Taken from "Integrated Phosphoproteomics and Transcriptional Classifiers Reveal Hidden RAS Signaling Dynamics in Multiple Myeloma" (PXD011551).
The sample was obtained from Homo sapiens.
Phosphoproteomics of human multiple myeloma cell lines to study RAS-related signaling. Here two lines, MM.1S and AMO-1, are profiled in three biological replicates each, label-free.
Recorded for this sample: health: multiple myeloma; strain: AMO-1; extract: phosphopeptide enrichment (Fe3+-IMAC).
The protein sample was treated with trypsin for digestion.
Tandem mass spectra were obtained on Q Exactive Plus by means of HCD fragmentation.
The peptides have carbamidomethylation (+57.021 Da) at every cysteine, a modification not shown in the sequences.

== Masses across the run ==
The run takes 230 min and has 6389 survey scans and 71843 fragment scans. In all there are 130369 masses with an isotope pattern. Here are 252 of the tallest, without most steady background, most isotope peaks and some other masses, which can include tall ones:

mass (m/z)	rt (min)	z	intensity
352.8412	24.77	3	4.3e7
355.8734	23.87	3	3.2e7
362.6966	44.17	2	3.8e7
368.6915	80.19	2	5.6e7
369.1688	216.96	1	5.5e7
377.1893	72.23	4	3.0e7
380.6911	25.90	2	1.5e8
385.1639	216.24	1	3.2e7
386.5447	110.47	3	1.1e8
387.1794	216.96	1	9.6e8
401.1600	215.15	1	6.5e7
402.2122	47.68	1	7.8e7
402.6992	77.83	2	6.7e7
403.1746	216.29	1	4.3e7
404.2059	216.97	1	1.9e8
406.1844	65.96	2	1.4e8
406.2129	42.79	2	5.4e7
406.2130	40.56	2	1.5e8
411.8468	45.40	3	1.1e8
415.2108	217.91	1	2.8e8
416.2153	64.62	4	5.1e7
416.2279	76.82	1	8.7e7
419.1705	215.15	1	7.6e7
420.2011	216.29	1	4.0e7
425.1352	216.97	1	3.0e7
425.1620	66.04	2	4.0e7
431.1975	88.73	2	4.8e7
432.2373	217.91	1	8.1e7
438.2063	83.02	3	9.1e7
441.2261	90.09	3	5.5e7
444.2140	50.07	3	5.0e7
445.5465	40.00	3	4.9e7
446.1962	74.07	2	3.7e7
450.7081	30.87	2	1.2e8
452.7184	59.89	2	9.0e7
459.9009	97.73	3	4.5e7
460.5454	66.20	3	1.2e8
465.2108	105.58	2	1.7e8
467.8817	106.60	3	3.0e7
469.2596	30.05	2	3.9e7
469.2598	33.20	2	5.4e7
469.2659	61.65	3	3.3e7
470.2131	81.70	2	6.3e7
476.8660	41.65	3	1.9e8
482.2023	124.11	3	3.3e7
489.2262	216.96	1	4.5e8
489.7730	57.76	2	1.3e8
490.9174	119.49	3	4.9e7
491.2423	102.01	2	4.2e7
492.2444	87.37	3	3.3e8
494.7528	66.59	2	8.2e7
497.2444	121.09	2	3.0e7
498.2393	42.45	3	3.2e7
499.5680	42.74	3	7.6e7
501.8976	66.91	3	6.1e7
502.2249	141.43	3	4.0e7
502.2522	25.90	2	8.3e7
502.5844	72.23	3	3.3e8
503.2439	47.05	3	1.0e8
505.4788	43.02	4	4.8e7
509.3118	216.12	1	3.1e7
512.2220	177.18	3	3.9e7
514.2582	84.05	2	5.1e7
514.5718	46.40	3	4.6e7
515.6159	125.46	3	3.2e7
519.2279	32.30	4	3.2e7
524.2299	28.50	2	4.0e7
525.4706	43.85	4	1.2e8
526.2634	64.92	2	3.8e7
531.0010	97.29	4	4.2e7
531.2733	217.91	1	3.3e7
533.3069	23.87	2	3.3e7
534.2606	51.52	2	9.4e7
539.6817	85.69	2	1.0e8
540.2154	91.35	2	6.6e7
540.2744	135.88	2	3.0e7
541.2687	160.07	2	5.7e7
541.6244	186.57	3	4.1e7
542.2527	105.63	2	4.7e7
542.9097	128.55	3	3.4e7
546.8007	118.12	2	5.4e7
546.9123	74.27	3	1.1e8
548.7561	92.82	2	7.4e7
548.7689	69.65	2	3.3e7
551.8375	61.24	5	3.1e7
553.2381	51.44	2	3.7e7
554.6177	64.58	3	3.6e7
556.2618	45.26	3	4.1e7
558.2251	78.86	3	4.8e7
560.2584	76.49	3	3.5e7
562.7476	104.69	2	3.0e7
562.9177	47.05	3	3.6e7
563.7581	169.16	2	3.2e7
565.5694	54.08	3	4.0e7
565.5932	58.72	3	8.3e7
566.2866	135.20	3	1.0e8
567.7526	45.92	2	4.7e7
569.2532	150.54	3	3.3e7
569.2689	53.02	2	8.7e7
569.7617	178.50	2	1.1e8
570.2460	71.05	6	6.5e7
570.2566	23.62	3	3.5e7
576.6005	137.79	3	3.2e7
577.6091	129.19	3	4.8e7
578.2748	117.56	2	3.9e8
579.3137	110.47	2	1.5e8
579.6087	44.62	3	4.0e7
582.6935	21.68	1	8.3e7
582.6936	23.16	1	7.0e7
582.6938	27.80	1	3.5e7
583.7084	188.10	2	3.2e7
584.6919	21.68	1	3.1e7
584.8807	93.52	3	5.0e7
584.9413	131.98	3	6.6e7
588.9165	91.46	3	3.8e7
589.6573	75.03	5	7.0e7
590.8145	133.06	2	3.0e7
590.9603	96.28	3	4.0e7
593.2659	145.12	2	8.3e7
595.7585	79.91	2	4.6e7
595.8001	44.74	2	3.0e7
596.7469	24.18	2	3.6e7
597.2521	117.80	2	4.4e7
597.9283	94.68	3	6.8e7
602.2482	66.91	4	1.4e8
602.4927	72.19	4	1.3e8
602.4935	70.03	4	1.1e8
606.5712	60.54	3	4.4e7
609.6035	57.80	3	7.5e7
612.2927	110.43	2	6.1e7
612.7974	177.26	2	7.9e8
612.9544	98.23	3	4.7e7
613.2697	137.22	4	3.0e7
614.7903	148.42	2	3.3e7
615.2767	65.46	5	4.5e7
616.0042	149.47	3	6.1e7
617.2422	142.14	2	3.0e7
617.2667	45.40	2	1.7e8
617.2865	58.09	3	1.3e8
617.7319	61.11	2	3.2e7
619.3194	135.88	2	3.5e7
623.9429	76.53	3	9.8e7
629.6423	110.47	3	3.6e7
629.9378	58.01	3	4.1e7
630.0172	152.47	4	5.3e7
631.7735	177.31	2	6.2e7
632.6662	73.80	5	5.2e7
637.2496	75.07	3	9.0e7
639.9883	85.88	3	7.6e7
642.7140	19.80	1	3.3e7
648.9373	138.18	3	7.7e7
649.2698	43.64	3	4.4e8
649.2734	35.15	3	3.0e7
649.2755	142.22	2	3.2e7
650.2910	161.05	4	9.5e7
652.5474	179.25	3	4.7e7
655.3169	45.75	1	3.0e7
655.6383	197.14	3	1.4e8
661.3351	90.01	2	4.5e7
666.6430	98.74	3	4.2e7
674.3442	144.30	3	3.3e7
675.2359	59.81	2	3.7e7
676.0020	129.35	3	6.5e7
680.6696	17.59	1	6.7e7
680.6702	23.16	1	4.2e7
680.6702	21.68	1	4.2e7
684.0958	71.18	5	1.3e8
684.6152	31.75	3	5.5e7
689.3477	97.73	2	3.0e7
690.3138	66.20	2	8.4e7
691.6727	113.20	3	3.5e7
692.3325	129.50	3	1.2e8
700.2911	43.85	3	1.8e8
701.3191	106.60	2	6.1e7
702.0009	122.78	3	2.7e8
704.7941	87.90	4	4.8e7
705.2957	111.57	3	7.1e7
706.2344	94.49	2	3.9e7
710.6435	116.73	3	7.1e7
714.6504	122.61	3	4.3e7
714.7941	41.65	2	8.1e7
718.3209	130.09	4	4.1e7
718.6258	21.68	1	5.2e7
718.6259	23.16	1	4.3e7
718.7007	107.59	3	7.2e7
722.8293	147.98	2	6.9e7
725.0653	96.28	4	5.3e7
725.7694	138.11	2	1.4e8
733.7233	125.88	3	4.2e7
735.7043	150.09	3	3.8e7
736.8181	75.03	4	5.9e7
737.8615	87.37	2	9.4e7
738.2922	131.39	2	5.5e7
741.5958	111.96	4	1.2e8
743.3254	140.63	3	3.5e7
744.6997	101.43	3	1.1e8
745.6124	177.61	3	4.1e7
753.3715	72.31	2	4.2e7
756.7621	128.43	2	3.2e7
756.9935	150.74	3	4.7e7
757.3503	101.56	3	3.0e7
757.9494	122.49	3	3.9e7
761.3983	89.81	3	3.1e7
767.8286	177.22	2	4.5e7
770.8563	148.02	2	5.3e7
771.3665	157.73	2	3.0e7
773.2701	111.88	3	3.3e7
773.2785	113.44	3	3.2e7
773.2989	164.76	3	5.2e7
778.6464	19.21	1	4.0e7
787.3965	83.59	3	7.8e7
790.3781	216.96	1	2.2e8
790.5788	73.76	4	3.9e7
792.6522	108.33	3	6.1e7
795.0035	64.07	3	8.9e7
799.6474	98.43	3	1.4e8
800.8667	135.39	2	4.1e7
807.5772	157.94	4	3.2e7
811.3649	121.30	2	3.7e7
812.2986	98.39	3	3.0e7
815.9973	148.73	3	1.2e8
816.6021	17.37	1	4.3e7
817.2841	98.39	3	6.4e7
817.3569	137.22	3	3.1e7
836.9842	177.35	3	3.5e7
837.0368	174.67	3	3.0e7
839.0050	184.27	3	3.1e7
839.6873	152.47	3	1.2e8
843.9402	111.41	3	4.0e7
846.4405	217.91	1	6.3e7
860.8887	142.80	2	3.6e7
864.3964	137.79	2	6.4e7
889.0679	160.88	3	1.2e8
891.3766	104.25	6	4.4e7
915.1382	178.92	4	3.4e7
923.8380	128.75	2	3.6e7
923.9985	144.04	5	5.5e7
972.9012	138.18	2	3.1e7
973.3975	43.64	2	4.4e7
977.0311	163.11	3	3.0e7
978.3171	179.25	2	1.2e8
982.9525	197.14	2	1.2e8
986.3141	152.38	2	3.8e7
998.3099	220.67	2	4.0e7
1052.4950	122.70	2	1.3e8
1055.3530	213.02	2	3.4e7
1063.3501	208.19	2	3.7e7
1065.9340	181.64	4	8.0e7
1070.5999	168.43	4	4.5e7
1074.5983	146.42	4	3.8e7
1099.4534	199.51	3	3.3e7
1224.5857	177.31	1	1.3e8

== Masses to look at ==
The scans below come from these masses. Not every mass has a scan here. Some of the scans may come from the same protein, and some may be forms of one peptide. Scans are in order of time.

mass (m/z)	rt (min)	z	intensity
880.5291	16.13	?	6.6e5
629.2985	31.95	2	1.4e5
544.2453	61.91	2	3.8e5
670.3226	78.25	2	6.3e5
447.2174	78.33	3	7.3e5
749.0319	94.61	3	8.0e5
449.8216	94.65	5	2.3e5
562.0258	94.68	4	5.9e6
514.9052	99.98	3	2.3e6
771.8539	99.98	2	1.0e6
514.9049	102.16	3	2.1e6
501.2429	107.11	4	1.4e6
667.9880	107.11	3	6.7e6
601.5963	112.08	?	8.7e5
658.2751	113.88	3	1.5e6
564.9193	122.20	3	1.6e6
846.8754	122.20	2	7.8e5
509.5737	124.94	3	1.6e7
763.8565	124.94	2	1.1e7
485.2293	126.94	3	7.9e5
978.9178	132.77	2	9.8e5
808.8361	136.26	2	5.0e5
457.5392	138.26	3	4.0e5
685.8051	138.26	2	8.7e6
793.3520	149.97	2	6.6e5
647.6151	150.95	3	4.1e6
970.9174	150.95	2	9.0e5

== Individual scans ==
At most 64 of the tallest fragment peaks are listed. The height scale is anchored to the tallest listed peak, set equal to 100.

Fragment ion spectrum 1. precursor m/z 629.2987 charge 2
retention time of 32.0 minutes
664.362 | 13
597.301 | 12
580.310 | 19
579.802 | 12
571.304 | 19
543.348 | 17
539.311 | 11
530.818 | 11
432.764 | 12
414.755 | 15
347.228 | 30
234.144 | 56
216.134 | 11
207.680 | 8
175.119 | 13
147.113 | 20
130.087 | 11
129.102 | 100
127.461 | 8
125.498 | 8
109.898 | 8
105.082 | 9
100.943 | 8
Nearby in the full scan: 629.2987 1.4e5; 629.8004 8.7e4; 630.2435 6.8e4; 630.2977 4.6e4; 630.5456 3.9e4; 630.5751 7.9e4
Fragment ions: 147.113 -> y1 +K | 234.144 -> y2 +S | 347.228 -> y3 +L | 543.348 -> y5 +PV | 129.102 -> y1-H2O | 130.087 -> y1-NH3 | 216.134 -> y2-H2O | 580.310 -> p-H3PO4++ | 597.301 -> p-CH4SO++
Peptide call: KM[+15.9949]ANSS[+79.9663]PVLSK
Match confidence: moderate, 70%
Could also be: KM[+15.9949]ANS[+79.9663]SPVLSK - very low, 15%
The doubt is over which residue is modified.

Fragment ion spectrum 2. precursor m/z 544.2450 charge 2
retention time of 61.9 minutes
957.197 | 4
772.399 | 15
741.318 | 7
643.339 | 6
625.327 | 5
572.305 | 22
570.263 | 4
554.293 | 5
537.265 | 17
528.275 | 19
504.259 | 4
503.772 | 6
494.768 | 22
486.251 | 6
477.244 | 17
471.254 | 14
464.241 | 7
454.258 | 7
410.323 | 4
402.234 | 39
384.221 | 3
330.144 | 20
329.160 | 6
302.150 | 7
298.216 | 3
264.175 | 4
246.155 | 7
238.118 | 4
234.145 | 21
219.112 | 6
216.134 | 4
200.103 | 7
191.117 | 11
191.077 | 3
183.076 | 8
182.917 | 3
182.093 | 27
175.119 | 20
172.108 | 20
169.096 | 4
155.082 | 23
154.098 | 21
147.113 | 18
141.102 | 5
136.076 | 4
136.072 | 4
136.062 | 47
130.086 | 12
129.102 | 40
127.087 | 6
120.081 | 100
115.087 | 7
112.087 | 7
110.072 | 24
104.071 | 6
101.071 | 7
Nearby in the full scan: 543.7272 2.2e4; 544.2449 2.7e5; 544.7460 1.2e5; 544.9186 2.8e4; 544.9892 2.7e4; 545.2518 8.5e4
Fragment ions: 147.113 -> y1 +K | 234.145 -> y2 +S | 402.234 -> y4 +PA | 741.318 -> y7 +ATS[+79.9663] | 200.103 -> b2 +QA | 129.102 -> y1-H2O | 130.086 -> y1-NH3 | 216.134 -> y2-H2O | 384.221 -> y4-H2O | 471.254 -> y5-H3PO4 | 572.305 -> y6-H3PO4 | 643.339 -> y7-H3PO4 | 182.093 -> b2-H2O | 183.076 -> b2-NH3 | 329.160 -> b3-H2O | 330.144 -> b3-NH3 | 101.071 -> a1 | 172.108 -> a2 | 141.102 -> int. PA-CO | 169.096 -> int. PA | 191.117 -> int. AF-CO | 219.112 -> int. AF | 120.081 -> F immonium
Peptide call: QAFATS[+79.9663]PASK
Match confidence: high, 95%
Could also be: none close

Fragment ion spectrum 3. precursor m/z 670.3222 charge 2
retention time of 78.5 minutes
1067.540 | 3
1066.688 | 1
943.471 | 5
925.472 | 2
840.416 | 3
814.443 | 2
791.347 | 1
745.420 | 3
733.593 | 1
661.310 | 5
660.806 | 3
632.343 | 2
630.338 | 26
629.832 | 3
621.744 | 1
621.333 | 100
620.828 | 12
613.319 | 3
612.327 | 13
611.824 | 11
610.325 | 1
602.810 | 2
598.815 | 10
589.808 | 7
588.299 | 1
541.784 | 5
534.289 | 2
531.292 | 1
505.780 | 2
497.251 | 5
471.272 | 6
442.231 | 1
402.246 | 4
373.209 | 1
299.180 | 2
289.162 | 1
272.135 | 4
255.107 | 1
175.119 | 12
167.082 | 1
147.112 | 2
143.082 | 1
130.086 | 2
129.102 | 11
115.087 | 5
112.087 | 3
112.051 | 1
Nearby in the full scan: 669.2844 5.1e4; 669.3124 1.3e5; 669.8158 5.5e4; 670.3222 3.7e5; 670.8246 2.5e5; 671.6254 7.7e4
Fragment ions: 175.119 -> y1 +R | 289.162 -> y2 +N | 402.246 -> y3 +I | 531.292 -> y4 +E | 632.343 -> y5 +T | 745.420 -> y6 +L | 373.209 -> y6++ | 143.082 -> b2 +AA | 299.180 -> b3 +R | 272.135 -> y2-NH3 | 814.443 -> y7-H3PO4 | 943.471 -> y8-H3PO4 | 497.251 -> b5-H3PO4 | 610.325 -> b6-H3PO4 | 791.347 -> b7-H2O | 840.416 -> b8-H3PO4 | 1067.540 -> b10-H3PO4 | 115.087 -> a2 | 621.333 -> p-H3PO4++ | 661.310 -> p-H2O++ | 112.087 -> R-NH3 immonium
Peptide call: AARES[+79.9663]LTEINR
Match confidence: very high, 99%
Could also be: none close

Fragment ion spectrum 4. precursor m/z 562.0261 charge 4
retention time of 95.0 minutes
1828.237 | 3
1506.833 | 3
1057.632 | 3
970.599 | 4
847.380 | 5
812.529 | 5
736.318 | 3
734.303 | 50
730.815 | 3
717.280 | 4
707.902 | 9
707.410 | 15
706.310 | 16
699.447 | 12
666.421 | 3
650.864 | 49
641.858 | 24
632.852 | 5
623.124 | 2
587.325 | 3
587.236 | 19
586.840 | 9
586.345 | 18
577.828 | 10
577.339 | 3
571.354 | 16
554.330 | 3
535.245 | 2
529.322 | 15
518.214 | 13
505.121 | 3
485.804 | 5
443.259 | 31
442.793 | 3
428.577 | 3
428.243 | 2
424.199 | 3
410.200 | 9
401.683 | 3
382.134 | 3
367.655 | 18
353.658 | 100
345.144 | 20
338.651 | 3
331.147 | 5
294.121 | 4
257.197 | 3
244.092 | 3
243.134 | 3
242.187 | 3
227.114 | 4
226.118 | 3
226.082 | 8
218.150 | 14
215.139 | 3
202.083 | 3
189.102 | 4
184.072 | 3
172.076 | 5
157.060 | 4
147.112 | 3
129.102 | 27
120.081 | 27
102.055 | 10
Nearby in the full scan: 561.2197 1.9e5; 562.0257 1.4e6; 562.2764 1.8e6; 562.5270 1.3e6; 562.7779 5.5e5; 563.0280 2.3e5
Fragment ions: 147.112 -> y1 +K | 218.150 -> y2 +A | 443.259 -> y4 +PQ | 571.354 -> y5 +K | 699.447 -> y6 +K | 812.529 -> y7 +L | 970.599 -> y9 +SA | 485.804 -> y9++ | 1057.632 -> y10 +S | 529.322 -> y10++ | 586.345 -> y11++ +N | 650.864 -> y12++ +E | 707.410 -> y13++ +I | 518.214 -> b4 | 717.280 -> b12++ | 129.102 -> y1-H2O | 554.330 -> y5-NH3 | 577.339 -> y11-H2O++ | 577.828 -> y11-NH3++ | 641.858 -> y12-H2O++ | 227.114 -> b2-NH3 | 587.236 -> b5-H3PO4 | 294.121 -> b5-H3PO4++ | 734.303 -> b6-H3PO4 | 367.655 -> b6-H3PO4++ | 847.380 -> b7-H3PO4 | 424.199 -> b7-H3PO4++ | 184.072 -> int. NS-H2O | 202.083 -> int. NS | 215.139 -> int. IE-CO | 226.082 -> int. EN-H2O | 226.118 -> int. PQ | 242.187 -> int. LK | 243.134 -> int. IE | 244.092 -> int. EN | 257.197 -> int. KK | 102.055 -> E immonium | 120.081 -> F immonium
Peptide call: SRCNS[+79.9663]FIENSSALKKPQAK
Match confidence: very high, 98%
Could also be: none close

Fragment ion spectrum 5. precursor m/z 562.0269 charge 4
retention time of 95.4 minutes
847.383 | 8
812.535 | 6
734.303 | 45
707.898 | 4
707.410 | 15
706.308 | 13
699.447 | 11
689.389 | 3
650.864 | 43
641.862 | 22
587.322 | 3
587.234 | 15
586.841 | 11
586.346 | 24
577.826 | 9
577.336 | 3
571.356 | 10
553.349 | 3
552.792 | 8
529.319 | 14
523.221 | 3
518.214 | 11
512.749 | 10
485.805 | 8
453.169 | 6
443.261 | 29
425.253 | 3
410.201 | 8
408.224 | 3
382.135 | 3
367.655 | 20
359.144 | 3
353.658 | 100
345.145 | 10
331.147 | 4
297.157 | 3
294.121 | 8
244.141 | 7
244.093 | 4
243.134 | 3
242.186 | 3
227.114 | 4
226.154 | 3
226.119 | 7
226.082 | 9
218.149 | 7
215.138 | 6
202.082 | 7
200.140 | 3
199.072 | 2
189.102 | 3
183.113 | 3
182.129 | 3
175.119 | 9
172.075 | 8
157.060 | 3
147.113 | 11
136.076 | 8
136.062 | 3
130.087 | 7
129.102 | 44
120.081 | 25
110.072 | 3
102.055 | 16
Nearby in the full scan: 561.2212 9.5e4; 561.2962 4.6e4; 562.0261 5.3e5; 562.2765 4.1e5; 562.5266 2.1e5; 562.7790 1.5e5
The same precursor as scan 4 and at about the same time. Shared peaks include scan 4's y5, y6, y7, y9++, y10++, y11++, y12++ and y13++.
Fragment ions: 147.113 -> y1 +K | 218.149 -> y2 +A | 443.261 -> y4 +PQ | 571.356 -> y5 +K | 699.447 -> y6 +K | 812.535 -> y7 +L | 485.805 -> y9++ +SA | 529.319 -> y10++ +S | 586.346 -> y11++ +N | 650.864 -> y12++ +E | 707.410 -> y13++ +I | 244.141 -> b2 +SR | 518.214 -> b4 +CN | 129.102 -> y1-H2O | 130.087 -> y1-NH3 | 200.140 -> y2-H2O | 425.253 -> y4-H2O | 577.336 -> y11-H2O++ | 577.826 -> y11-NH3++ | 641.862 -> y12-H2O++ | 227.114 -> b2-NH3 | 587.234 -> b5-H3PO4 | 294.121 -> b5-H3PO4++ | 734.303 -> b6-H3PO4 | 367.655 -> b6-H3PO4++ | 847.383 -> b7-H3PO4 | 202.082 -> int. NS | 215.138 -> int. IE-CO | 226.082 -> int. EN-H2O | 226.119 -> int. PQ | 226.154 -> int. KP | 242.186 -> int. LK | 243.134 -> int. IE | 244.093 -> int. EN | 297.157 -> int. PQA | 102.055 -> E immonium | 120.081 -> F immonium
Peptide call: SRCNS[+79.9663]FIENSSALKKPQAK
Match confidence: very high, 99%
Could also be: none close

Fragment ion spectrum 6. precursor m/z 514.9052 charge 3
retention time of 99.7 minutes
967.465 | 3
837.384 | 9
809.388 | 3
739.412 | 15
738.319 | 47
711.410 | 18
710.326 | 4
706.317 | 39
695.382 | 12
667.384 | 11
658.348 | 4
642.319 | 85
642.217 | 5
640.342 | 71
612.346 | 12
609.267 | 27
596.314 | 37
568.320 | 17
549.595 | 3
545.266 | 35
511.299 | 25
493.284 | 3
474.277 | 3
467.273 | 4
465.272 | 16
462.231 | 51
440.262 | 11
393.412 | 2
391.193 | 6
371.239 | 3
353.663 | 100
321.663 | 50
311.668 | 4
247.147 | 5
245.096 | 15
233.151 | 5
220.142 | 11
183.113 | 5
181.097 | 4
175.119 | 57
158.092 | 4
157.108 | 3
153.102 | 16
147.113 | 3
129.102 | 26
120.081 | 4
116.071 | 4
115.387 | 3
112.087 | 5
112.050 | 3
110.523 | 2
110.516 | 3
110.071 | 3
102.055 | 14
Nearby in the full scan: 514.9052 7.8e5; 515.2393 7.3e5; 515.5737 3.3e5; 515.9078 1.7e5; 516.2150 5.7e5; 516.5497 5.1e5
Fragment ions: 175.119 -> y1 +R | 391.193 -> y3 +TD | 462.231 -> y4 +A | 706.317 -> y6 +PM[+15.9949] | 353.663 -> y6++ | 371.239 -> b3 +RLT | 738.319 -> b6 +S[+79.9663]AE | 837.384 -> b7 +V | 157.108 -> y1-H2O | 158.092 -> y1-NH3 | 545.266 -> y5-CH4SO | 642.319 -> y6-CH4SO | 321.663 -> y6-CH4SO++ | 440.262 -> b4-H3PO4 | 511.299 -> b5-H3PO4 | 640.342 -> b6-H3PO4 | 739.412 -> b7-H3PO4 | 710.326 -> a6 | 809.388 -> a7 | 245.096 -> int. PM[+15.9949] | 102.055 -> E immonium | 112.087 -> R-NH3 immonium
Peptide call: RLTS[+79.9663]AEVPM[+15.9949]ATDR
Match confidence: high, 95%
Could also be: none close

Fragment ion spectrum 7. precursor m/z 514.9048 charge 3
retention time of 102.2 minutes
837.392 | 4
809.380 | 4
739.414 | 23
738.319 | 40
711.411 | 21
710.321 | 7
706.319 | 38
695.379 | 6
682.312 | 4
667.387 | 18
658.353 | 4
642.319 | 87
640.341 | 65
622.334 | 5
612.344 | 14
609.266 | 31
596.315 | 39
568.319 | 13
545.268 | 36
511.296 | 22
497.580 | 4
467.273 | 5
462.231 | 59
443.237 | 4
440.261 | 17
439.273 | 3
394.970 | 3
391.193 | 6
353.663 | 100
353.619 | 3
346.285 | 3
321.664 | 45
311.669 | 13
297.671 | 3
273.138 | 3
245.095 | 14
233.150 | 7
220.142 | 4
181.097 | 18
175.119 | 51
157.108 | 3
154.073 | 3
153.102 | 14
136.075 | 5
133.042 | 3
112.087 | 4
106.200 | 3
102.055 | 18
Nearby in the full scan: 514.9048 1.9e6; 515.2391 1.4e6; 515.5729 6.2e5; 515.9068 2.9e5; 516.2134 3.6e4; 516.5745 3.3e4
The same precursor as scan 6, but 3 min later. Shared peaks include scan 6's b6, b7, y1, y3, y4, y6 and y6++.
Fragment ions: 175.119 -> y1 +R | 391.193 -> y3 +TD | 462.231 -> y4 +A | 706.319 -> y6 +PM[+15.9949] | 353.663 -> y6++ | 738.319 -> b6 | 837.392 -> b7 +V | 157.108 -> y1-H2O | 545.268 -> y5-CH4SO | 642.319 -> y6-CH4SO | 321.664 -> y6-CH4SO++ | 440.261 -> b4-H3PO4 | 511.296 -> b5-H3PO4 | 640.341 -> b6-H3PO4 | 739.414 -> b7-H3PO4 | 710.321 -> a6 | 245.095 -> int. PM[+15.9949] | 102.055 -> E immonium | 112.087 -> R-NH3 immonium
Peptide call: RLTS[+79.9663]AEVPM[+15.9949]ATDR
Match confidence: low, 50%
Could also be: RLT[+79.9663]SAEVPM[+15.9949]ATDR - low, 45%
The doubt is over which residue is modified.

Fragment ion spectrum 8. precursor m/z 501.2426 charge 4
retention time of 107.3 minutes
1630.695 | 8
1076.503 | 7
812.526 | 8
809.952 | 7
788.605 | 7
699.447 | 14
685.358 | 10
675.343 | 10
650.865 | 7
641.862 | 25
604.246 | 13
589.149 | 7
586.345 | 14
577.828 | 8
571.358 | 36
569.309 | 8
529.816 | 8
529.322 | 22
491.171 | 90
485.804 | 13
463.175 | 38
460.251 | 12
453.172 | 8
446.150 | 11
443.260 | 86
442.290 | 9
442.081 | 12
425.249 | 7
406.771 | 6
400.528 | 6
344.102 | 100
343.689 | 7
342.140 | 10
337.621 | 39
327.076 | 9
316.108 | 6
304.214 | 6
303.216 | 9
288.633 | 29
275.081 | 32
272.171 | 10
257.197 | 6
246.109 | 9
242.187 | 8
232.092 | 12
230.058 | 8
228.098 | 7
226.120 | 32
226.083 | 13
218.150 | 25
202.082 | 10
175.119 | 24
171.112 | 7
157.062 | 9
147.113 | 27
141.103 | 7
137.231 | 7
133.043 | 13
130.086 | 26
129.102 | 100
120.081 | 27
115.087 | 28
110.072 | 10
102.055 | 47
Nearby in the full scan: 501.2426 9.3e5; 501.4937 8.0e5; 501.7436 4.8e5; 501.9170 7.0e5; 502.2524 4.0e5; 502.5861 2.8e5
Compared with scan 4, the neutral mass is about 243.13 Da lighter. Recurring here: that scan's y4, y5, y6, y7, y9++, y10++, y11++ and y12++. Moved by the same mass: scan 4's b4 to 275.081 (b2 here).
Fragment ions: 147.113 -> y1 +K | 218.150 -> y2 +A | 443.260 -> y4 +PQ | 571.358 -> y5 +K | 699.447 -> y6 +K | 812.526 -> y7 +L | 406.771 -> y7++ | 442.290 -> y8++ +A | 485.804 -> y9++ +S | 529.322 -> y10++ +S | 586.345 -> y11++ +N | 650.865 -> y12++ +E | 275.081 -> b2 +CN | 442.081 -> b3 +S[+79.9663] | 589.149 -> b4 +F | 129.102 -> y1-H2O | 130.086 -> y1-NH3 | 425.249 -> y4-H2O | 577.828 -> y11-NH3++ | 641.862 -> y12-H2O++ | 344.102 -> b3-H3PO4 | 491.171 -> b4-H3PO4 | 133.043 -> a1 | 202.082 -> int. NS | 226.120 -> int. PQ | 228.098 -> int. SSA-H2O | 242.187 -> int. LK | 246.109 -> int. SSA | 257.197 -> int. KK | 102.055 -> E immonium | 120.081 -> F immonium
Peptide call: CNS[+79.9663]FIENSSALKKPQAK
Match confidence: very high, 99%
Could also be: none close

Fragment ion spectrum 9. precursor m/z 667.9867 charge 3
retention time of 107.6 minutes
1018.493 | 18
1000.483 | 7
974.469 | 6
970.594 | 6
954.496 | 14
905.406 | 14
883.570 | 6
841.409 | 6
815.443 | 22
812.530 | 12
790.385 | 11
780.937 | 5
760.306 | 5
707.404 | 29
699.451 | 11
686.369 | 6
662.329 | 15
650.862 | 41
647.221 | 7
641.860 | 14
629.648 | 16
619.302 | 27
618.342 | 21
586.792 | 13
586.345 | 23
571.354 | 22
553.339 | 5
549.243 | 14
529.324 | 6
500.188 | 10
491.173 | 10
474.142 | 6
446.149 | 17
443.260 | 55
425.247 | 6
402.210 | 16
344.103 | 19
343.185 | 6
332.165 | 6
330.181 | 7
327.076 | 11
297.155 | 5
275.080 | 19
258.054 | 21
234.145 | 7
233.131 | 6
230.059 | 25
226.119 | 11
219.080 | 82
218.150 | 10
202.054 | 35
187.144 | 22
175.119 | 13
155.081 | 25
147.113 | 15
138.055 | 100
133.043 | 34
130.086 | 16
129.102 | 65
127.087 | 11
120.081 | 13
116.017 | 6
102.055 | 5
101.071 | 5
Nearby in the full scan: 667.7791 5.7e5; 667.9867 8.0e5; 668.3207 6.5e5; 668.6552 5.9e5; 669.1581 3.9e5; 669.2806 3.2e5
Same neutral mass as scan 8, at another charge and at about the same time. The peaks in common include that scan's y2, y4, y5, y6, y7, y10++, y11++ and y12++.
Fragment ions: 147.113 -> y1 +K | 218.150 -> y2 +A | 443.260 -> y4 +PQ | 571.354 -> y5 +K | 699.451 -> y6 +K | 812.530 -> y7 +L | 883.570 -> y8 +A | 970.594 -> y9 +S | 529.324 -> y10++ +S | 586.345 -> y11++ +N | 650.862 -> y12++ +E | 707.404 -> y13++ +I | 780.937 -> y14++ +F | 275.080 -> b2 +CN | 129.102 -> y1-H2O | 130.086 -> y1-NH3 | 425.247 -> y4-H2O | 641.860 -> y12-H2O++ | 815.443 -> y15-H3PO4++ | 258.054 -> b2-NH3 | 344.103 -> b3-H3PO4 | 491.173 -> b4-H3PO4 | 133.043 -> a1 | 297.155 -> int. PQA | 101.071 -> Q immonium | 102.055 -> E immonium | 120.081 -> F immonium
Peptide call: CNS[+79.9663]FIENSSALKKPQAK
Match confidence: very high, 99%
Could also be: none close

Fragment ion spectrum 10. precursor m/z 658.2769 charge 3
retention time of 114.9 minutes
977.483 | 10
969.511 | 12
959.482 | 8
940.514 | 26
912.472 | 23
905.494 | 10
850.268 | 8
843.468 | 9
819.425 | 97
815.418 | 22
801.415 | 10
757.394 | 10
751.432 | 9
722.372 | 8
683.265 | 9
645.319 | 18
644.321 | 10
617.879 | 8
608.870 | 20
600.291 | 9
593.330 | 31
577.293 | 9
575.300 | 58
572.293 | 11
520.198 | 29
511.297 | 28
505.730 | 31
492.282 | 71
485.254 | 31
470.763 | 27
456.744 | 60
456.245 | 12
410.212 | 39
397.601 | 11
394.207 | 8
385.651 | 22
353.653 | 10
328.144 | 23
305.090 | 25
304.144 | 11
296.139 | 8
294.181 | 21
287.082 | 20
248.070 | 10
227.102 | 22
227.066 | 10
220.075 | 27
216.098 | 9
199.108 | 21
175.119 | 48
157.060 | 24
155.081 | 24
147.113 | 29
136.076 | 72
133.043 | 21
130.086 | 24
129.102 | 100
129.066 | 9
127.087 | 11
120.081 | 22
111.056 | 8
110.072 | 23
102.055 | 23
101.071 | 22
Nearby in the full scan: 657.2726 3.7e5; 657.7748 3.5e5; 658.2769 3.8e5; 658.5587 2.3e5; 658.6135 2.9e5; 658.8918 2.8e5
Fragment ions: 147.113 -> y1 +K | 294.181 -> y2 +F | 492.282 -> y4 +PT | 593.330 -> y5 +T | 722.372 -> y6 +E | 819.425 -> y7 +P | 410.212 -> y7++ | 304.144 -> b2 +RM[+15.9949] | 129.102 -> y1-H2O | 130.086 -> y1-NH3 | 801.415 -> y7-H2O | 959.482 -> y9-H2O | 227.066 -> b3-H2O++ | 520.198 -> b4-H3PO4 | 683.265 -> b5-H3PO4 | 850.268 -> b6-H2O | 385.651 -> b6-H3PO4++ | 101.071 -> Q immonium | 102.055 -> E immonium | 120.081 -> F immonium | 136.076 -> Y immonium
Peptide call: RM[+15.9949]S[+79.9663]M[+15.9949]YSQGTPETPTFK
Match confidence: high, 95%
Could also be: none close

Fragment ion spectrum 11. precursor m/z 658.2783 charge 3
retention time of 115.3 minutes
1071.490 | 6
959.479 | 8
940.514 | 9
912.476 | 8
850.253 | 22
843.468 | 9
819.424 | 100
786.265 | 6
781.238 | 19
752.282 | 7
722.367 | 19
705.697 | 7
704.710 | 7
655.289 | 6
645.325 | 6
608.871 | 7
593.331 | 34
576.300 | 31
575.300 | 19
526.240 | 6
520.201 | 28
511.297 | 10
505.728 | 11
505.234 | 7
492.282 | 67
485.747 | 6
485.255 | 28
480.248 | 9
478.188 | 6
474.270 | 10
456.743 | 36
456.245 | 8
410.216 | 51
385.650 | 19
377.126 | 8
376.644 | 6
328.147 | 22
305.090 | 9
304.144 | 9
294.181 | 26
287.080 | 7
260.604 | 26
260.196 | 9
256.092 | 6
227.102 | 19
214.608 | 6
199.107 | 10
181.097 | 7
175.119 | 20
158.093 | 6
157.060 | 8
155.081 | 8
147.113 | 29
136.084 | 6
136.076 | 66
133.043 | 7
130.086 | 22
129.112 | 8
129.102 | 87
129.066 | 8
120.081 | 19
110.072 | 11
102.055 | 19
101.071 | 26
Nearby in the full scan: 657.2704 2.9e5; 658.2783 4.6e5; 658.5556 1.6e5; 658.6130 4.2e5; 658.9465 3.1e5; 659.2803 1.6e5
Same precursor as scan 10 and at about the same time. The peaks in common include that scan's b2, y1, y2, y4, y5, y6, y7 and y7++.
Fragment ions: 147.113 -> y1 +K | 294.181 -> y2 +F | 492.282 -> y4 +PT | 593.331 -> y5 +T | 722.367 -> y6 +E | 819.424 -> y7 +P | 410.216 -> y7++ | 304.144 -> b2 +RM[+15.9949] | 781.238 -> b5 +S[+79.9663]M[+15.9949]Y | 129.102 -> y1-H2O | 130.086 -> y1-NH3 | 474.270 -> y4-H2O | 576.300 -> y5-NH3 | 959.479 -> y9-H2O | 480.248 -> y9-H2O++ | 520.201 -> b4-H3PO4 | 260.604 -> b4-H3PO4++ | 385.650 -> b6-H3PO4++ | 478.188 -> b8-H3PO4++ | 129.112 -> a1 | 181.097 -> int. TP-H2O | 199.107 -> int. TP | 227.102 -> int. PE | 101.071 -> Q immonium | 102.055 -> E immonium | 120.081 -> F immonium | 136.076 -> Y immonium
Peptide call: RM[+15.9949]S[+79.9663]M[+15.9949]YSQGTPETPTFK
Match confidence: very high, 99%
Could also be: none close

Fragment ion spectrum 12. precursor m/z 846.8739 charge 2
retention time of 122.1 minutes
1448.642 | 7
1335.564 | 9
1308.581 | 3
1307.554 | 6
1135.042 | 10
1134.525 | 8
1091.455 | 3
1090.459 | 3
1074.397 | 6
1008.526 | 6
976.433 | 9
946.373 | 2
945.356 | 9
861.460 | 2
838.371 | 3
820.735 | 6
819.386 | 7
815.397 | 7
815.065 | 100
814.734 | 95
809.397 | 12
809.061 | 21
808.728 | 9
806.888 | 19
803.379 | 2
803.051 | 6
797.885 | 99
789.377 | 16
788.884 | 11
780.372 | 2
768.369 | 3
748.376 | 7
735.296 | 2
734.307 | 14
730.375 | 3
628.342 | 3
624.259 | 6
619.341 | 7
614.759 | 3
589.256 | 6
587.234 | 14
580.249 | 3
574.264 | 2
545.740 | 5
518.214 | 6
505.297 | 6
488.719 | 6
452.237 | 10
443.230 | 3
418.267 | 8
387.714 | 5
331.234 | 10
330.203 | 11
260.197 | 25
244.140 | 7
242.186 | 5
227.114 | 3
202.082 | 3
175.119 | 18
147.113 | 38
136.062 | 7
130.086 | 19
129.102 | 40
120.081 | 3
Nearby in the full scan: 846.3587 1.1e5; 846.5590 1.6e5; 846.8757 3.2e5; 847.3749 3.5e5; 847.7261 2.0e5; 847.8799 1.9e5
Compared with scan 4, the neutral mass is about 552.34 Da lighter. The peaks in common include that scan's b4 and y1. Shifted by that mass: that scan's y9 to 418.267 (y4 here), y10 to 505.297 (y5 here).
Fragment ions: 147.113 -> y1 +K | 260.197 -> y2 +L | 331.234 -> y3 +A | 418.267 -> y4 +S | 505.297 -> y5 +S | 619.341 -> y6 +N | 748.376 -> y7 +E | 861.460 -> y8 +I | 1008.526 -> y9 +F | 244.140 -> b2 +SR | 518.214 -> b4 +CN | 945.356 -> b7 +S[+79.9663]FI | 1074.397 -> b8 +E | 129.102 -> y1-H2O | 130.086 -> y1-NH3 | 242.186 -> y2-H2O | 730.375 -> y7-H2O | 227.114 -> b2-NH3 | 587.234 -> b5-H3PO4 | 734.307 -> b6-H3PO4 | 976.433 -> b8-H3PO4 | 488.719 -> b8-H3PO4++ | 1090.459 -> b9-H3PO4 | 545.740 -> b9-H3PO4++ | 589.256 -> b10-H3PO4++ | 1335.564 -> b12-H3PO4 | 1448.642 -> b13-H3PO4 | 797.885 -> p-H3PO4++ | 838.371 -> p-NH3++ | 202.082 -> int. NS | 120.081 -> F immonium | 1091.455 -> b9-H3PO4 isotope
Peptide call: SRCNS[+79.9663]FIENSSALK
Match confidence: very high, 99%
Could also be: none close

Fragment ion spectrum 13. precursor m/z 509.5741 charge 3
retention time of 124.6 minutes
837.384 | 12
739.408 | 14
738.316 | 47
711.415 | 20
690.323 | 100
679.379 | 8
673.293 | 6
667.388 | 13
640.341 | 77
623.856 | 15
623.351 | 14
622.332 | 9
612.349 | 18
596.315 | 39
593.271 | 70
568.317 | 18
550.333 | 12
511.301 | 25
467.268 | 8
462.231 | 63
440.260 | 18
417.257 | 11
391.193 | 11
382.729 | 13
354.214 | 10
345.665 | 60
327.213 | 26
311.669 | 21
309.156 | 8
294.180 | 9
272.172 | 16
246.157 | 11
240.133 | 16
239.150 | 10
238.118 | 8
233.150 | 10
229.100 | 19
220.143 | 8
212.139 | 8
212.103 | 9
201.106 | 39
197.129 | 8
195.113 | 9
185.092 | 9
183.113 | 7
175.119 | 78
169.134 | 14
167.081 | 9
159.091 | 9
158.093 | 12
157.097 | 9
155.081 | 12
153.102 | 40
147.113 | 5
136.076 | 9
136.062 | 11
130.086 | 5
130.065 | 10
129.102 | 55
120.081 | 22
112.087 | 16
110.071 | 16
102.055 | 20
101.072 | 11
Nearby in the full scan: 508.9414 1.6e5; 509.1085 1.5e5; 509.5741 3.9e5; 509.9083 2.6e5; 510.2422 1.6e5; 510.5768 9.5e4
Against scan 6, this peptide measures about 15.99 Da lighter. Shared peaks include that scan's b6, b7, y1, y3 and y4. Shifted by that mass, divided by the ion's charge: scan 6's y6 to 690.323, y6++ to 345.665.
Fragment ions: 175.119 -> y1 +R | 391.193 -> y3 +TD | 462.231 -> y4 +A | 593.271 -> y5 +M | 690.323 -> y6 +P | 345.665 -> y6++ | 738.316 -> b6 | 837.384 -> b7 +V | 158.093 -> y1-NH3 | 673.293 -> y6-NH3 | 354.214 -> b3-NH3 | 440.260 -> b4-H3PO4 | 511.301 -> b5-H3PO4 | 640.341 -> b6-H3PO4 | 739.408 -> b7-H3PO4 | 169.134 -> int. VP-CO | 197.129 -> int. VP | 201.106 -> int. PM-CO | 229.100 -> int. PM | 102.055 -> E immonium | 112.087 -> R-NH3 immonium
Peptide call: RLTS[+79.9663]AEVPMATDR
Match confidence: moderate, 65%
Could also be: RLT[+79.9663]SAEVPMATDR - very low, 30%
The doubt is over which residue is modified.

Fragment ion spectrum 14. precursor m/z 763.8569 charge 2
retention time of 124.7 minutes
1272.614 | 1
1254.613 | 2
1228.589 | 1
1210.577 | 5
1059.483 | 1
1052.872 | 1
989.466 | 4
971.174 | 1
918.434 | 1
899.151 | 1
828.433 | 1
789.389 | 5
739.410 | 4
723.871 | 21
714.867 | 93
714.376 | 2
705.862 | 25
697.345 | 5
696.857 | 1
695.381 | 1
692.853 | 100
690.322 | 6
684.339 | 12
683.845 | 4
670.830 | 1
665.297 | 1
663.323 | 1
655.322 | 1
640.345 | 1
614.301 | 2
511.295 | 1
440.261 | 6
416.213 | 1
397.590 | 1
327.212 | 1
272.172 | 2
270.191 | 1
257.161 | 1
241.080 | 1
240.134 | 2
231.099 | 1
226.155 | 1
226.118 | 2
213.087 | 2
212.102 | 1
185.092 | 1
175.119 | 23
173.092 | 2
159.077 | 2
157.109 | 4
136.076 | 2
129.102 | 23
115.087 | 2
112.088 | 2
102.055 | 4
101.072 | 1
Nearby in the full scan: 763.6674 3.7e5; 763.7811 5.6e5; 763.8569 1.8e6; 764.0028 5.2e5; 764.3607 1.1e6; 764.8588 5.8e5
Fragment ions: 175.119 -> y1 +R | 690.322 -> y6 | 789.389 -> y7 +V | 918.434 -> y8 +E | 989.466 -> y9 +A | 270.191 -> b2 +RL | 157.109 -> y1-H2O | 1272.614 -> y12-H3PO4 | 440.261 -> b4-H3PO4 | 511.295 -> b5-H3PO4 | 640.345 -> b6-H3PO4 | 739.410 -> b7-H3PO4 | 1254.613 -> b12-H3PO4 | 714.867 -> p-H3PO4++ | 102.055 -> E immonium | 112.088 -> R-NH3 immonium
Peptide call: RLTS[+79.9663]AEVPMATDR
Match confidence: moderate, 70%
Could also be: RLT[+79.9663]SAEVPMATDR - very low, 30%
The doubt is over which residue is modified.

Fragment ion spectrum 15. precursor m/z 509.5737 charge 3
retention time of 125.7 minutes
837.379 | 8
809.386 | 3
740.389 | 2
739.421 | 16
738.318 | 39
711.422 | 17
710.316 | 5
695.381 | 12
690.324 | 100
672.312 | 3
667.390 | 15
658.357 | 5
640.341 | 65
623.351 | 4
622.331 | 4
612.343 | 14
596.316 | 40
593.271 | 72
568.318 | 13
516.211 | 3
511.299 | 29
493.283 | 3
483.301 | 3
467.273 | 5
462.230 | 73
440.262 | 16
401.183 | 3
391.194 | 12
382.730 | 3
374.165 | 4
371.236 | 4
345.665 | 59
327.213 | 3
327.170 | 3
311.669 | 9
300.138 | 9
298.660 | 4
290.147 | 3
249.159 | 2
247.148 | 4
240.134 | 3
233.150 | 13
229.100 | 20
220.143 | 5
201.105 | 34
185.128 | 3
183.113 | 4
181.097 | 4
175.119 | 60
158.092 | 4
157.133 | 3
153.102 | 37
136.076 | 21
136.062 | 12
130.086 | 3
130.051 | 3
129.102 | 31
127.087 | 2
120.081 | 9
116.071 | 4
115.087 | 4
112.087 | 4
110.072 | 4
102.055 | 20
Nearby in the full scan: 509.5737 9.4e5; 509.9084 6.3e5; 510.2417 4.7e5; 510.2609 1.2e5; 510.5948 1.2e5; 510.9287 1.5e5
Compared with scan 6, this peptide measures about 15.99 Da lighter. Shared peaks include that scan's b3, b6, b7, y1, y3 and y4. Shifted by that mass, divided by the ion's charge: that scan's y6 to 690.324, y6++ to 345.665.
Fragment ions: 175.119 -> y1 +R | 290.147 -> y2 +D | 391.194 -> y3 +T | 462.230 -> y4 +A | 593.271 -> y5 +M | 690.324 -> y6 +P | 345.665 -> y6++ | 371.236 -> b3 +RLT | 738.318 -> b6 +S[+79.9663]AE | 837.379 -> b7 +V | 158.092 -> y1-NH3 | 374.165 -> y3-NH3 | 672.312 -> y6-H2O | 127.087 -> b2-NH3++ | 440.262 -> b4-H3PO4 | 511.299 -> b5-H3PO4 | 640.341 -> b6-H3PO4 | 809.386 -> a7 | 201.105 -> int. PM-CO | 229.100 -> int. PM | 300.138 -> int. PMA | 401.183 -> int. PMAT | 516.211 -> int. PMATD | 102.055 -> E immonium | 112.087 -> R-NH3 immonium
Peptide call: RLTS[+79.9663]AEVPMATDR
Match confidence: high, 90%
Could also be: RLT[+79.9663]SAEVPMATDR - very low, 5%
The doubt is over which residue is modified.

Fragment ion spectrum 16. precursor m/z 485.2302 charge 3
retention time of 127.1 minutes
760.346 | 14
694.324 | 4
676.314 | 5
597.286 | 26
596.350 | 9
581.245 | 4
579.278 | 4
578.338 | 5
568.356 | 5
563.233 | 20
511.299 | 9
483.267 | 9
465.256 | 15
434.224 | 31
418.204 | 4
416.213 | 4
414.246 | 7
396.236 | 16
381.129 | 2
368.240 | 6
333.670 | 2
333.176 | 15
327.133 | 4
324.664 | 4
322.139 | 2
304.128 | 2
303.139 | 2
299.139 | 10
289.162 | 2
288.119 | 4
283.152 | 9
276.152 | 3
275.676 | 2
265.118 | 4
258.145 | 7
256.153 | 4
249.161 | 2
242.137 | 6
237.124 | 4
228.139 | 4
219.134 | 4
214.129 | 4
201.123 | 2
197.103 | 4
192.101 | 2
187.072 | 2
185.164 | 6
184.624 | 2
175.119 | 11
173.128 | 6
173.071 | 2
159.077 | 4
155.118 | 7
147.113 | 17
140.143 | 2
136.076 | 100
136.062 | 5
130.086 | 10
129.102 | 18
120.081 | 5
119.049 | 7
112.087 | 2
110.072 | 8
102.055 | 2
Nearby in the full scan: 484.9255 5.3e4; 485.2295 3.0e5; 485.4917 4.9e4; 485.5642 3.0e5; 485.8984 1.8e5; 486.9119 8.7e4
Fragment ions: none
Peptide call: unknown

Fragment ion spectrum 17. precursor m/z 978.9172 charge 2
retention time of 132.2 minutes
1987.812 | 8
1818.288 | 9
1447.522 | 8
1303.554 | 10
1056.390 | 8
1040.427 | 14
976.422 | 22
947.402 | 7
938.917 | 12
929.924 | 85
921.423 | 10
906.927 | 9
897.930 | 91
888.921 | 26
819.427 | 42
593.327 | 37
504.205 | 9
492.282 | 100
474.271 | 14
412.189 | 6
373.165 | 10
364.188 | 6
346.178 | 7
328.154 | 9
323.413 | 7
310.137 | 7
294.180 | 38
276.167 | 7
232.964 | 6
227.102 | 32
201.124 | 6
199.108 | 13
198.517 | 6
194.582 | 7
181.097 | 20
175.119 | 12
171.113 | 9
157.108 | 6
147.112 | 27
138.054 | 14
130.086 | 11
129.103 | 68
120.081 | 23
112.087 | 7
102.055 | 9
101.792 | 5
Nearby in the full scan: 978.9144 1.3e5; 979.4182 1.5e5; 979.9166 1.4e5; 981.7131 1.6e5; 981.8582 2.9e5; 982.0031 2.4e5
Compared with scan 10, this peptide measures about 15.99 Da lighter. Recurring here: that scan's y1, y2, y4, y5 and y7.
Fragment ions: 147.112 -> y1 +K | 294.180 -> y2 +F | 492.282 -> y4 +PT | 593.327 -> y5 +T | 819.427 -> y7 +PE | 129.103 -> y1-H2O | 130.086 -> y1-NH3 | 276.167 -> y2-H2O | 474.271 -> y4-H2O | 373.165 -> b3-H3PO4 | 504.205 -> b4-H3PO4 | 1040.427 -> b9-H3PO4 | 1447.522 -> b12-H2O | 929.924 -> p-H3PO4++ | 171.113 -> int. TP-CO | 181.097 -> int. TP-H2O | 199.108 -> int. TP | 227.102 -> int. PE | 346.178 -> int. PTF | 102.055 -> E immonium | 112.087 -> R-NH3 immonium | 120.081 -> F immonium
Peptide call: RM[+15.9949]S[+79.9663]MYSQGTPETPTFK
Match confidence: low, 55%
Could also be: RM[+15.9949]SMYSQGT[+79.9663]PETPTFK - very low, 15%; RM[+15.9949]SMYS[+79.9663]QGTPETPTFK - very low, 10%; RMS[+79.9663]M[+15.9949]YSQGTPETPTFK - very low, 10%
The doubt is over which residue is modified.

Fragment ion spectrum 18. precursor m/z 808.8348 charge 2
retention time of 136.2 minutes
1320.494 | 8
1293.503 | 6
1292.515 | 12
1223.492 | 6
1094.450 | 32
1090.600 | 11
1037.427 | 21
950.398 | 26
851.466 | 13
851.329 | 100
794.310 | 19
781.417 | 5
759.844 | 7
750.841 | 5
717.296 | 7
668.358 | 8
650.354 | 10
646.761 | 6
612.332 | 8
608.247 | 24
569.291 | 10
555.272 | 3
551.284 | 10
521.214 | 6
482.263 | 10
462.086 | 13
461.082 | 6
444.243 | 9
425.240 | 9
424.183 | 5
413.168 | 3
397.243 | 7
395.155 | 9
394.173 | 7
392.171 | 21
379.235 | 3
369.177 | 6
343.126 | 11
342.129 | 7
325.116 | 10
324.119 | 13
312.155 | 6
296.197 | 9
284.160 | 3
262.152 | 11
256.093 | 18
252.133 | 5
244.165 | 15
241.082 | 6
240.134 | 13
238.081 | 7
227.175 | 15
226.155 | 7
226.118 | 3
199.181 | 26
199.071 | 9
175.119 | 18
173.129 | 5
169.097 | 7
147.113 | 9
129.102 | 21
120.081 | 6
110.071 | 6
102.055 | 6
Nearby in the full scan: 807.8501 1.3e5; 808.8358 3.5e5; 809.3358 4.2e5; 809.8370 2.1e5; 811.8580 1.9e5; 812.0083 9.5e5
Fragment ions: 175.119 -> y1 +R | 392.171 -> y3 +GC | 521.214 -> y4 +E | 608.247 -> y5 +S | 794.310 -> y7 +GE | 851.329 -> y8 +G | 950.398 -> y9 +V | 1037.427 -> y10 +S | 1094.450 -> y11 +G | 1223.492 -> y12 +E | 227.175 -> b2 +LL | 394.173 -> b3 +S[+79.9663] | 1292.515 -> y13-H3PO4 | 646.761 -> y13-H3PO4++ | 296.197 -> b3-H3PO4 | 425.240 -> b4-H3PO4 | 482.263 -> b5-H3PO4 | 569.291 -> b6-H3PO4 | 668.358 -> b7-H3PO4 | 199.181 -> a2 | 759.844 -> p-H3PO4++ | 102.055 -> E immonium
Peptide call: LLS[+79.9663]EGSVGGESEGCR
Match confidence: very high, 99%
Could also be: none close

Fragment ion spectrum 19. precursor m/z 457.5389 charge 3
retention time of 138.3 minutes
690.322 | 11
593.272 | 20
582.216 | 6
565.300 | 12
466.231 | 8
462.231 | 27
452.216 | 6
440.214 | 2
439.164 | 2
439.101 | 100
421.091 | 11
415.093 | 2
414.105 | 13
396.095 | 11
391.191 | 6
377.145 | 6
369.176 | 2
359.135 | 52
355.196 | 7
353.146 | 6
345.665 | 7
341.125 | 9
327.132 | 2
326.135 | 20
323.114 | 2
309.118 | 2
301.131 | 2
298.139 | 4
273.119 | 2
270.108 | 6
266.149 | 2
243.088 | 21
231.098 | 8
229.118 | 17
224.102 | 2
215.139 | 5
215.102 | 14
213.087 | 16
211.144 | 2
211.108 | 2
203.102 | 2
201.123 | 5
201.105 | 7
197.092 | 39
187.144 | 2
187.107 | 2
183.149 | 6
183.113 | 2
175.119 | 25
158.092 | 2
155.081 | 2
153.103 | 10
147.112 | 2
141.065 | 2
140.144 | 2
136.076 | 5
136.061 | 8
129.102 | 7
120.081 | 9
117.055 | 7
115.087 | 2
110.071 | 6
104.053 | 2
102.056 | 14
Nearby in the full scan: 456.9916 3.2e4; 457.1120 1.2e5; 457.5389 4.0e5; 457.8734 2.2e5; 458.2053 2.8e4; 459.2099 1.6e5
Against scan 15, the neutral mass is about 156.10 Da lighter. The peaks in common include scan 15's y1, y3, y4, y5, y6 and y6++. Shifted by that mass: scan 15's b3 to 215.139 (b2 here), b6 to 582.216 (b5 here).
Fragment ions: 175.119 -> y1 +R | 391.191 -> y3 +TD | 462.231 -> y4 +A | 593.272 -> y5 +M | 690.322 -> y6 +P | 345.665 -> y6++ | 215.139 -> b2 +LT | 582.216 -> b5 +S[+79.9663]AE | 158.092 -> y1-NH3 | 273.119 -> y2-NH3 | 355.196 -> b4-H3PO4 | 187.144 -> a2 | 102.056 -> E immonium | 104.053 -> M immonium
Peptide call: LTS[+79.9663]AEVPMATDR
Match confidence: high, 95%
Could also be: none close

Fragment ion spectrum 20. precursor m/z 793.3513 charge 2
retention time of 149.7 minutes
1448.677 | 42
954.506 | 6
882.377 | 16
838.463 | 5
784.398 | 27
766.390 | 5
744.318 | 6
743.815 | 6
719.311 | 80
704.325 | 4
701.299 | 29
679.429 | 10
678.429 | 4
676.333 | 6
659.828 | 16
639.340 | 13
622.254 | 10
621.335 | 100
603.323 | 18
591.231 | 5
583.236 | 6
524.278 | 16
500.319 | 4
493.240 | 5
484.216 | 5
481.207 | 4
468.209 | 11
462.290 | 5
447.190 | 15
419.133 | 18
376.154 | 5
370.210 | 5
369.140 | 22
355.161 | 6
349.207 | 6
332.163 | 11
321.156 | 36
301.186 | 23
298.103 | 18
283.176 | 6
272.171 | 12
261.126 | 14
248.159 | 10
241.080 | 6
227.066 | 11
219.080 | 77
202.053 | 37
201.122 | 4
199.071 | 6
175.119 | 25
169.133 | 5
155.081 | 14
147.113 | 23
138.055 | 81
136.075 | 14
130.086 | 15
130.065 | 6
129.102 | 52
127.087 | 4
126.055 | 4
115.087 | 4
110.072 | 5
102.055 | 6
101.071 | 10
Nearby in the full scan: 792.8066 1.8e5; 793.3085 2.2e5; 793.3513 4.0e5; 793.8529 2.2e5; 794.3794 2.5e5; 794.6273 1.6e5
Fragment ions: 147.113 -> y1 +K | 301.186 -> y3 +PG | 622.254 -> y6 +PGS[+79.9663] | 719.311 -> y7 +P | 882.377 -> y8 +Y | 219.080 -> b2 +AM[+15.9949] | 332.163 -> b3 +L | 447.190 -> b4 +D | 704.325 -> b7 +SGI | 129.102 -> y1-H2O | 130.086 -> y1-NH3 | 283.176 -> y3-H2O | 370.210 -> y4-H3PO4 | 524.278 -> y6-H3PO4 | 621.335 -> y7-H3PO4 | 701.299 -> y7-H2O | 784.398 -> y8-H3PO4 | 954.506 -> y10-H3PO4 | 155.081 -> b2-CH4SO | 676.333 -> a7 | 261.126 -> int. M[+15.9949]L | 376.154 -> int. M[+15.9949]LD | 419.133 -> int. PPGS[+79.9663] | 136.075 -> Y immonium
Peptide call: AM[+15.9949]LDSGIYPPGS[+79.9663]PGK
Match confidence: very high, 99%
Could also be: none close

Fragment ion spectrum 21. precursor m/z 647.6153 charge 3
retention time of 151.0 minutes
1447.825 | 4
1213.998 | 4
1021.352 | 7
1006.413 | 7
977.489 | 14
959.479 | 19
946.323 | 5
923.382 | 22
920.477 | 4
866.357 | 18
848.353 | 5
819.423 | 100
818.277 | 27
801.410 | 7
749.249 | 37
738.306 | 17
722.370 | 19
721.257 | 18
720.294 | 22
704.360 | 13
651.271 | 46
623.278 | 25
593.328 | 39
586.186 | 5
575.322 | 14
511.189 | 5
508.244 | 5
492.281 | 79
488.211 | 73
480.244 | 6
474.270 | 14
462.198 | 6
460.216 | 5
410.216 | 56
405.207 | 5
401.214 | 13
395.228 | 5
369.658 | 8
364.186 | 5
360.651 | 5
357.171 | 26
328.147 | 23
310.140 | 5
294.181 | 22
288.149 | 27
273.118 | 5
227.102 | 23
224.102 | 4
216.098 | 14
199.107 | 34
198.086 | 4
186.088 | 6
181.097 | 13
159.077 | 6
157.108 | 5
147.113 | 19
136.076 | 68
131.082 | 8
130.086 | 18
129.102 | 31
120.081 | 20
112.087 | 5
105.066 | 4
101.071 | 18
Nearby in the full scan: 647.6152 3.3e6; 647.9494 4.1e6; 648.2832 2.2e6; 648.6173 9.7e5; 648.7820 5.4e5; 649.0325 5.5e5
Against scan 10, this peptide measures about 31.98 Da lighter. The peaks in common include scan 10's y1, y2, y4, y5, y6, y7 and y7++.
Fragment ions: 147.113 -> y1 +K | 294.181 -> y2 +F | 395.228 -> y3 +T | 492.281 -> y4 +P | 593.328 -> y5 +T | 722.370 -> y6 +E | 819.423 -> y7 +P | 410.216 -> y7++ | 920.477 -> y8 +T | 977.489 -> y9 +G | 288.149 -> b2 +RM | 586.186 -> b4 +S[+79.9663]M | 749.249 -> b5 +Y | 1021.352 -> b8 +SQG | 511.189 -> b8++ | 129.102 -> y1-H2O | 130.086 -> y1-NH3 | 474.270 -> y4-H2O | 575.322 -> y5-H2O | 704.360 -> y6-H2O | 801.410 -> y7-H2O | 401.214 -> y7-H2O++ | 959.479 -> y9-H2O | 480.244 -> y9-H2O++ | 357.171 -> b3-H3PO4 | 488.211 -> b4-H3PO4 | 651.271 -> b5-H3PO4 | 738.306 -> b6-H3PO4 | 818.277 -> b6-H2O | 369.658 -> b6-H3PO4++ | 866.357 -> b7-H3PO4 | 946.323 -> b7-H2O | 923.382 -> b8-H3PO4 | 462.198 -> b8-H3PO4++ | 721.257 -> a5 | 131.082 -> int. GT-CO | 159.077 -> int. GT | 181.097 -> int. TP-H2O | 186.088 -> int. QG | 198.086 -> int. SQ-H2O | 199.107 -> int. TP | 216.098 -> int. SQ | 227.102 -> int. PE | 273.118 -> int. SQG | 310.140 -> int. TPE-H2O | 328.147 -> int. TPE | 101.071 -> Q immonium | 112.087 -> R-NH3 immonium | 120.081 -> F immonium | 136.076 -> Y immonium
Peptide call: RMS[+79.9663]MYSQGTPETPTFK
Match confidence: very high, 99%
Could also be: none close

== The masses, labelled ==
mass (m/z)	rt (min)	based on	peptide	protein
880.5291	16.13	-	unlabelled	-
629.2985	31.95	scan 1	KM[+15.9949]ANSS[+79.9663]PVLSK (site uncertain)	CWC25
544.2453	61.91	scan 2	QAFATS[+79.9663]PASK	RIPOR2
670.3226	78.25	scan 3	AARES[+79.9663]LTEINR	RIPOR2
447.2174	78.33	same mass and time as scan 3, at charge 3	AARES[+79.9663]LTEINR	RIPOR2
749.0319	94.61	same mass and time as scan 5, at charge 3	SRCNS[+79.9663]FIENSSALKKPQAK	RIPOR2
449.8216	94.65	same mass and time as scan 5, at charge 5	SRCNS[+79.9663]FIENSSALKKPQAK	RIPOR2
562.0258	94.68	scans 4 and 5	SRCNS[+79.9663]FIENSSALKKPQAK	RIPOR2
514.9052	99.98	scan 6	RLTS[+79.9663]AEVPM[+15.9949]ATDR	RIPOR2
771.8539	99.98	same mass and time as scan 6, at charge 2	RLTS[+79.9663]AEVPM[+15.9949]ATDR	RIPOR2
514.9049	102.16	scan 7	RLTS[+79.9663]AEVPM[+15.9949]ATDR (site uncertain)	RIPOR2
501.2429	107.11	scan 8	CNS[+79.9663]FIENSSALKKPQAK	RIPOR2
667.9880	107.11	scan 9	CNS[+79.9663]FIENSSALKKPQAK	RIPOR2
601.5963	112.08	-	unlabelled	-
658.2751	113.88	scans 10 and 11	RM[+15.9949]S[+79.9663]M[+15.9949]YSQGTPETPTFK	RIPOR2
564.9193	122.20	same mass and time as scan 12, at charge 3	SRCNS[+79.9663]FIENSSALK	RIPOR2
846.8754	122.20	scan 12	SRCNS[+79.9663]FIENSSALK	RIPOR2
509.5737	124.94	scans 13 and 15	RLTS[+79.9663]AEVPMATDR (site uncertain)	RIPOR2
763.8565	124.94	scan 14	RLTS[+79.9663]AEVPMATDR (site uncertain)	RIPOR2
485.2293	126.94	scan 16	unlabelled	-
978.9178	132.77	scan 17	RM[+15.9949]S[+79.9663]MYSQGTPETPTFK (site uncertain)	RIPOR2
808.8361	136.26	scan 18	LLS[+79.9663]EGSVGGESEGCR	RIPOR2
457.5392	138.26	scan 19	LTS[+79.9663]AEVPMATDR	RIPOR2
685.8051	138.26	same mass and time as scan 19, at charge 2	LTS[+79.9663]AEVPMATDR	RIPOR2
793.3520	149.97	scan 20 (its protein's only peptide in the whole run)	AM[+15.9949]LDSGIYPPGS[+79.9663]PGK	SNAPIN (rests on one peptide)
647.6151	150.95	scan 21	RMS[+79.9663]MYSQGTPETPTFK	RIPOR2
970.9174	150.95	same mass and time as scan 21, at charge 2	RMS[+79.9663]MYSQGTPETPTFK	RIPOR2

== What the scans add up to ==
- Scans 2, 3, 4, 5, 6, 7, 8, 9, 10, 11, 12, 13, 14, 15, 17, 18, 19 and 21: 9 peptides of Rho family-interacting cell polarization regulator 2 (RIPOR2, Q9Y4F9). These scans cover residues 33-51, 161-181, 339-354 and 570-597 of its 1068 residues.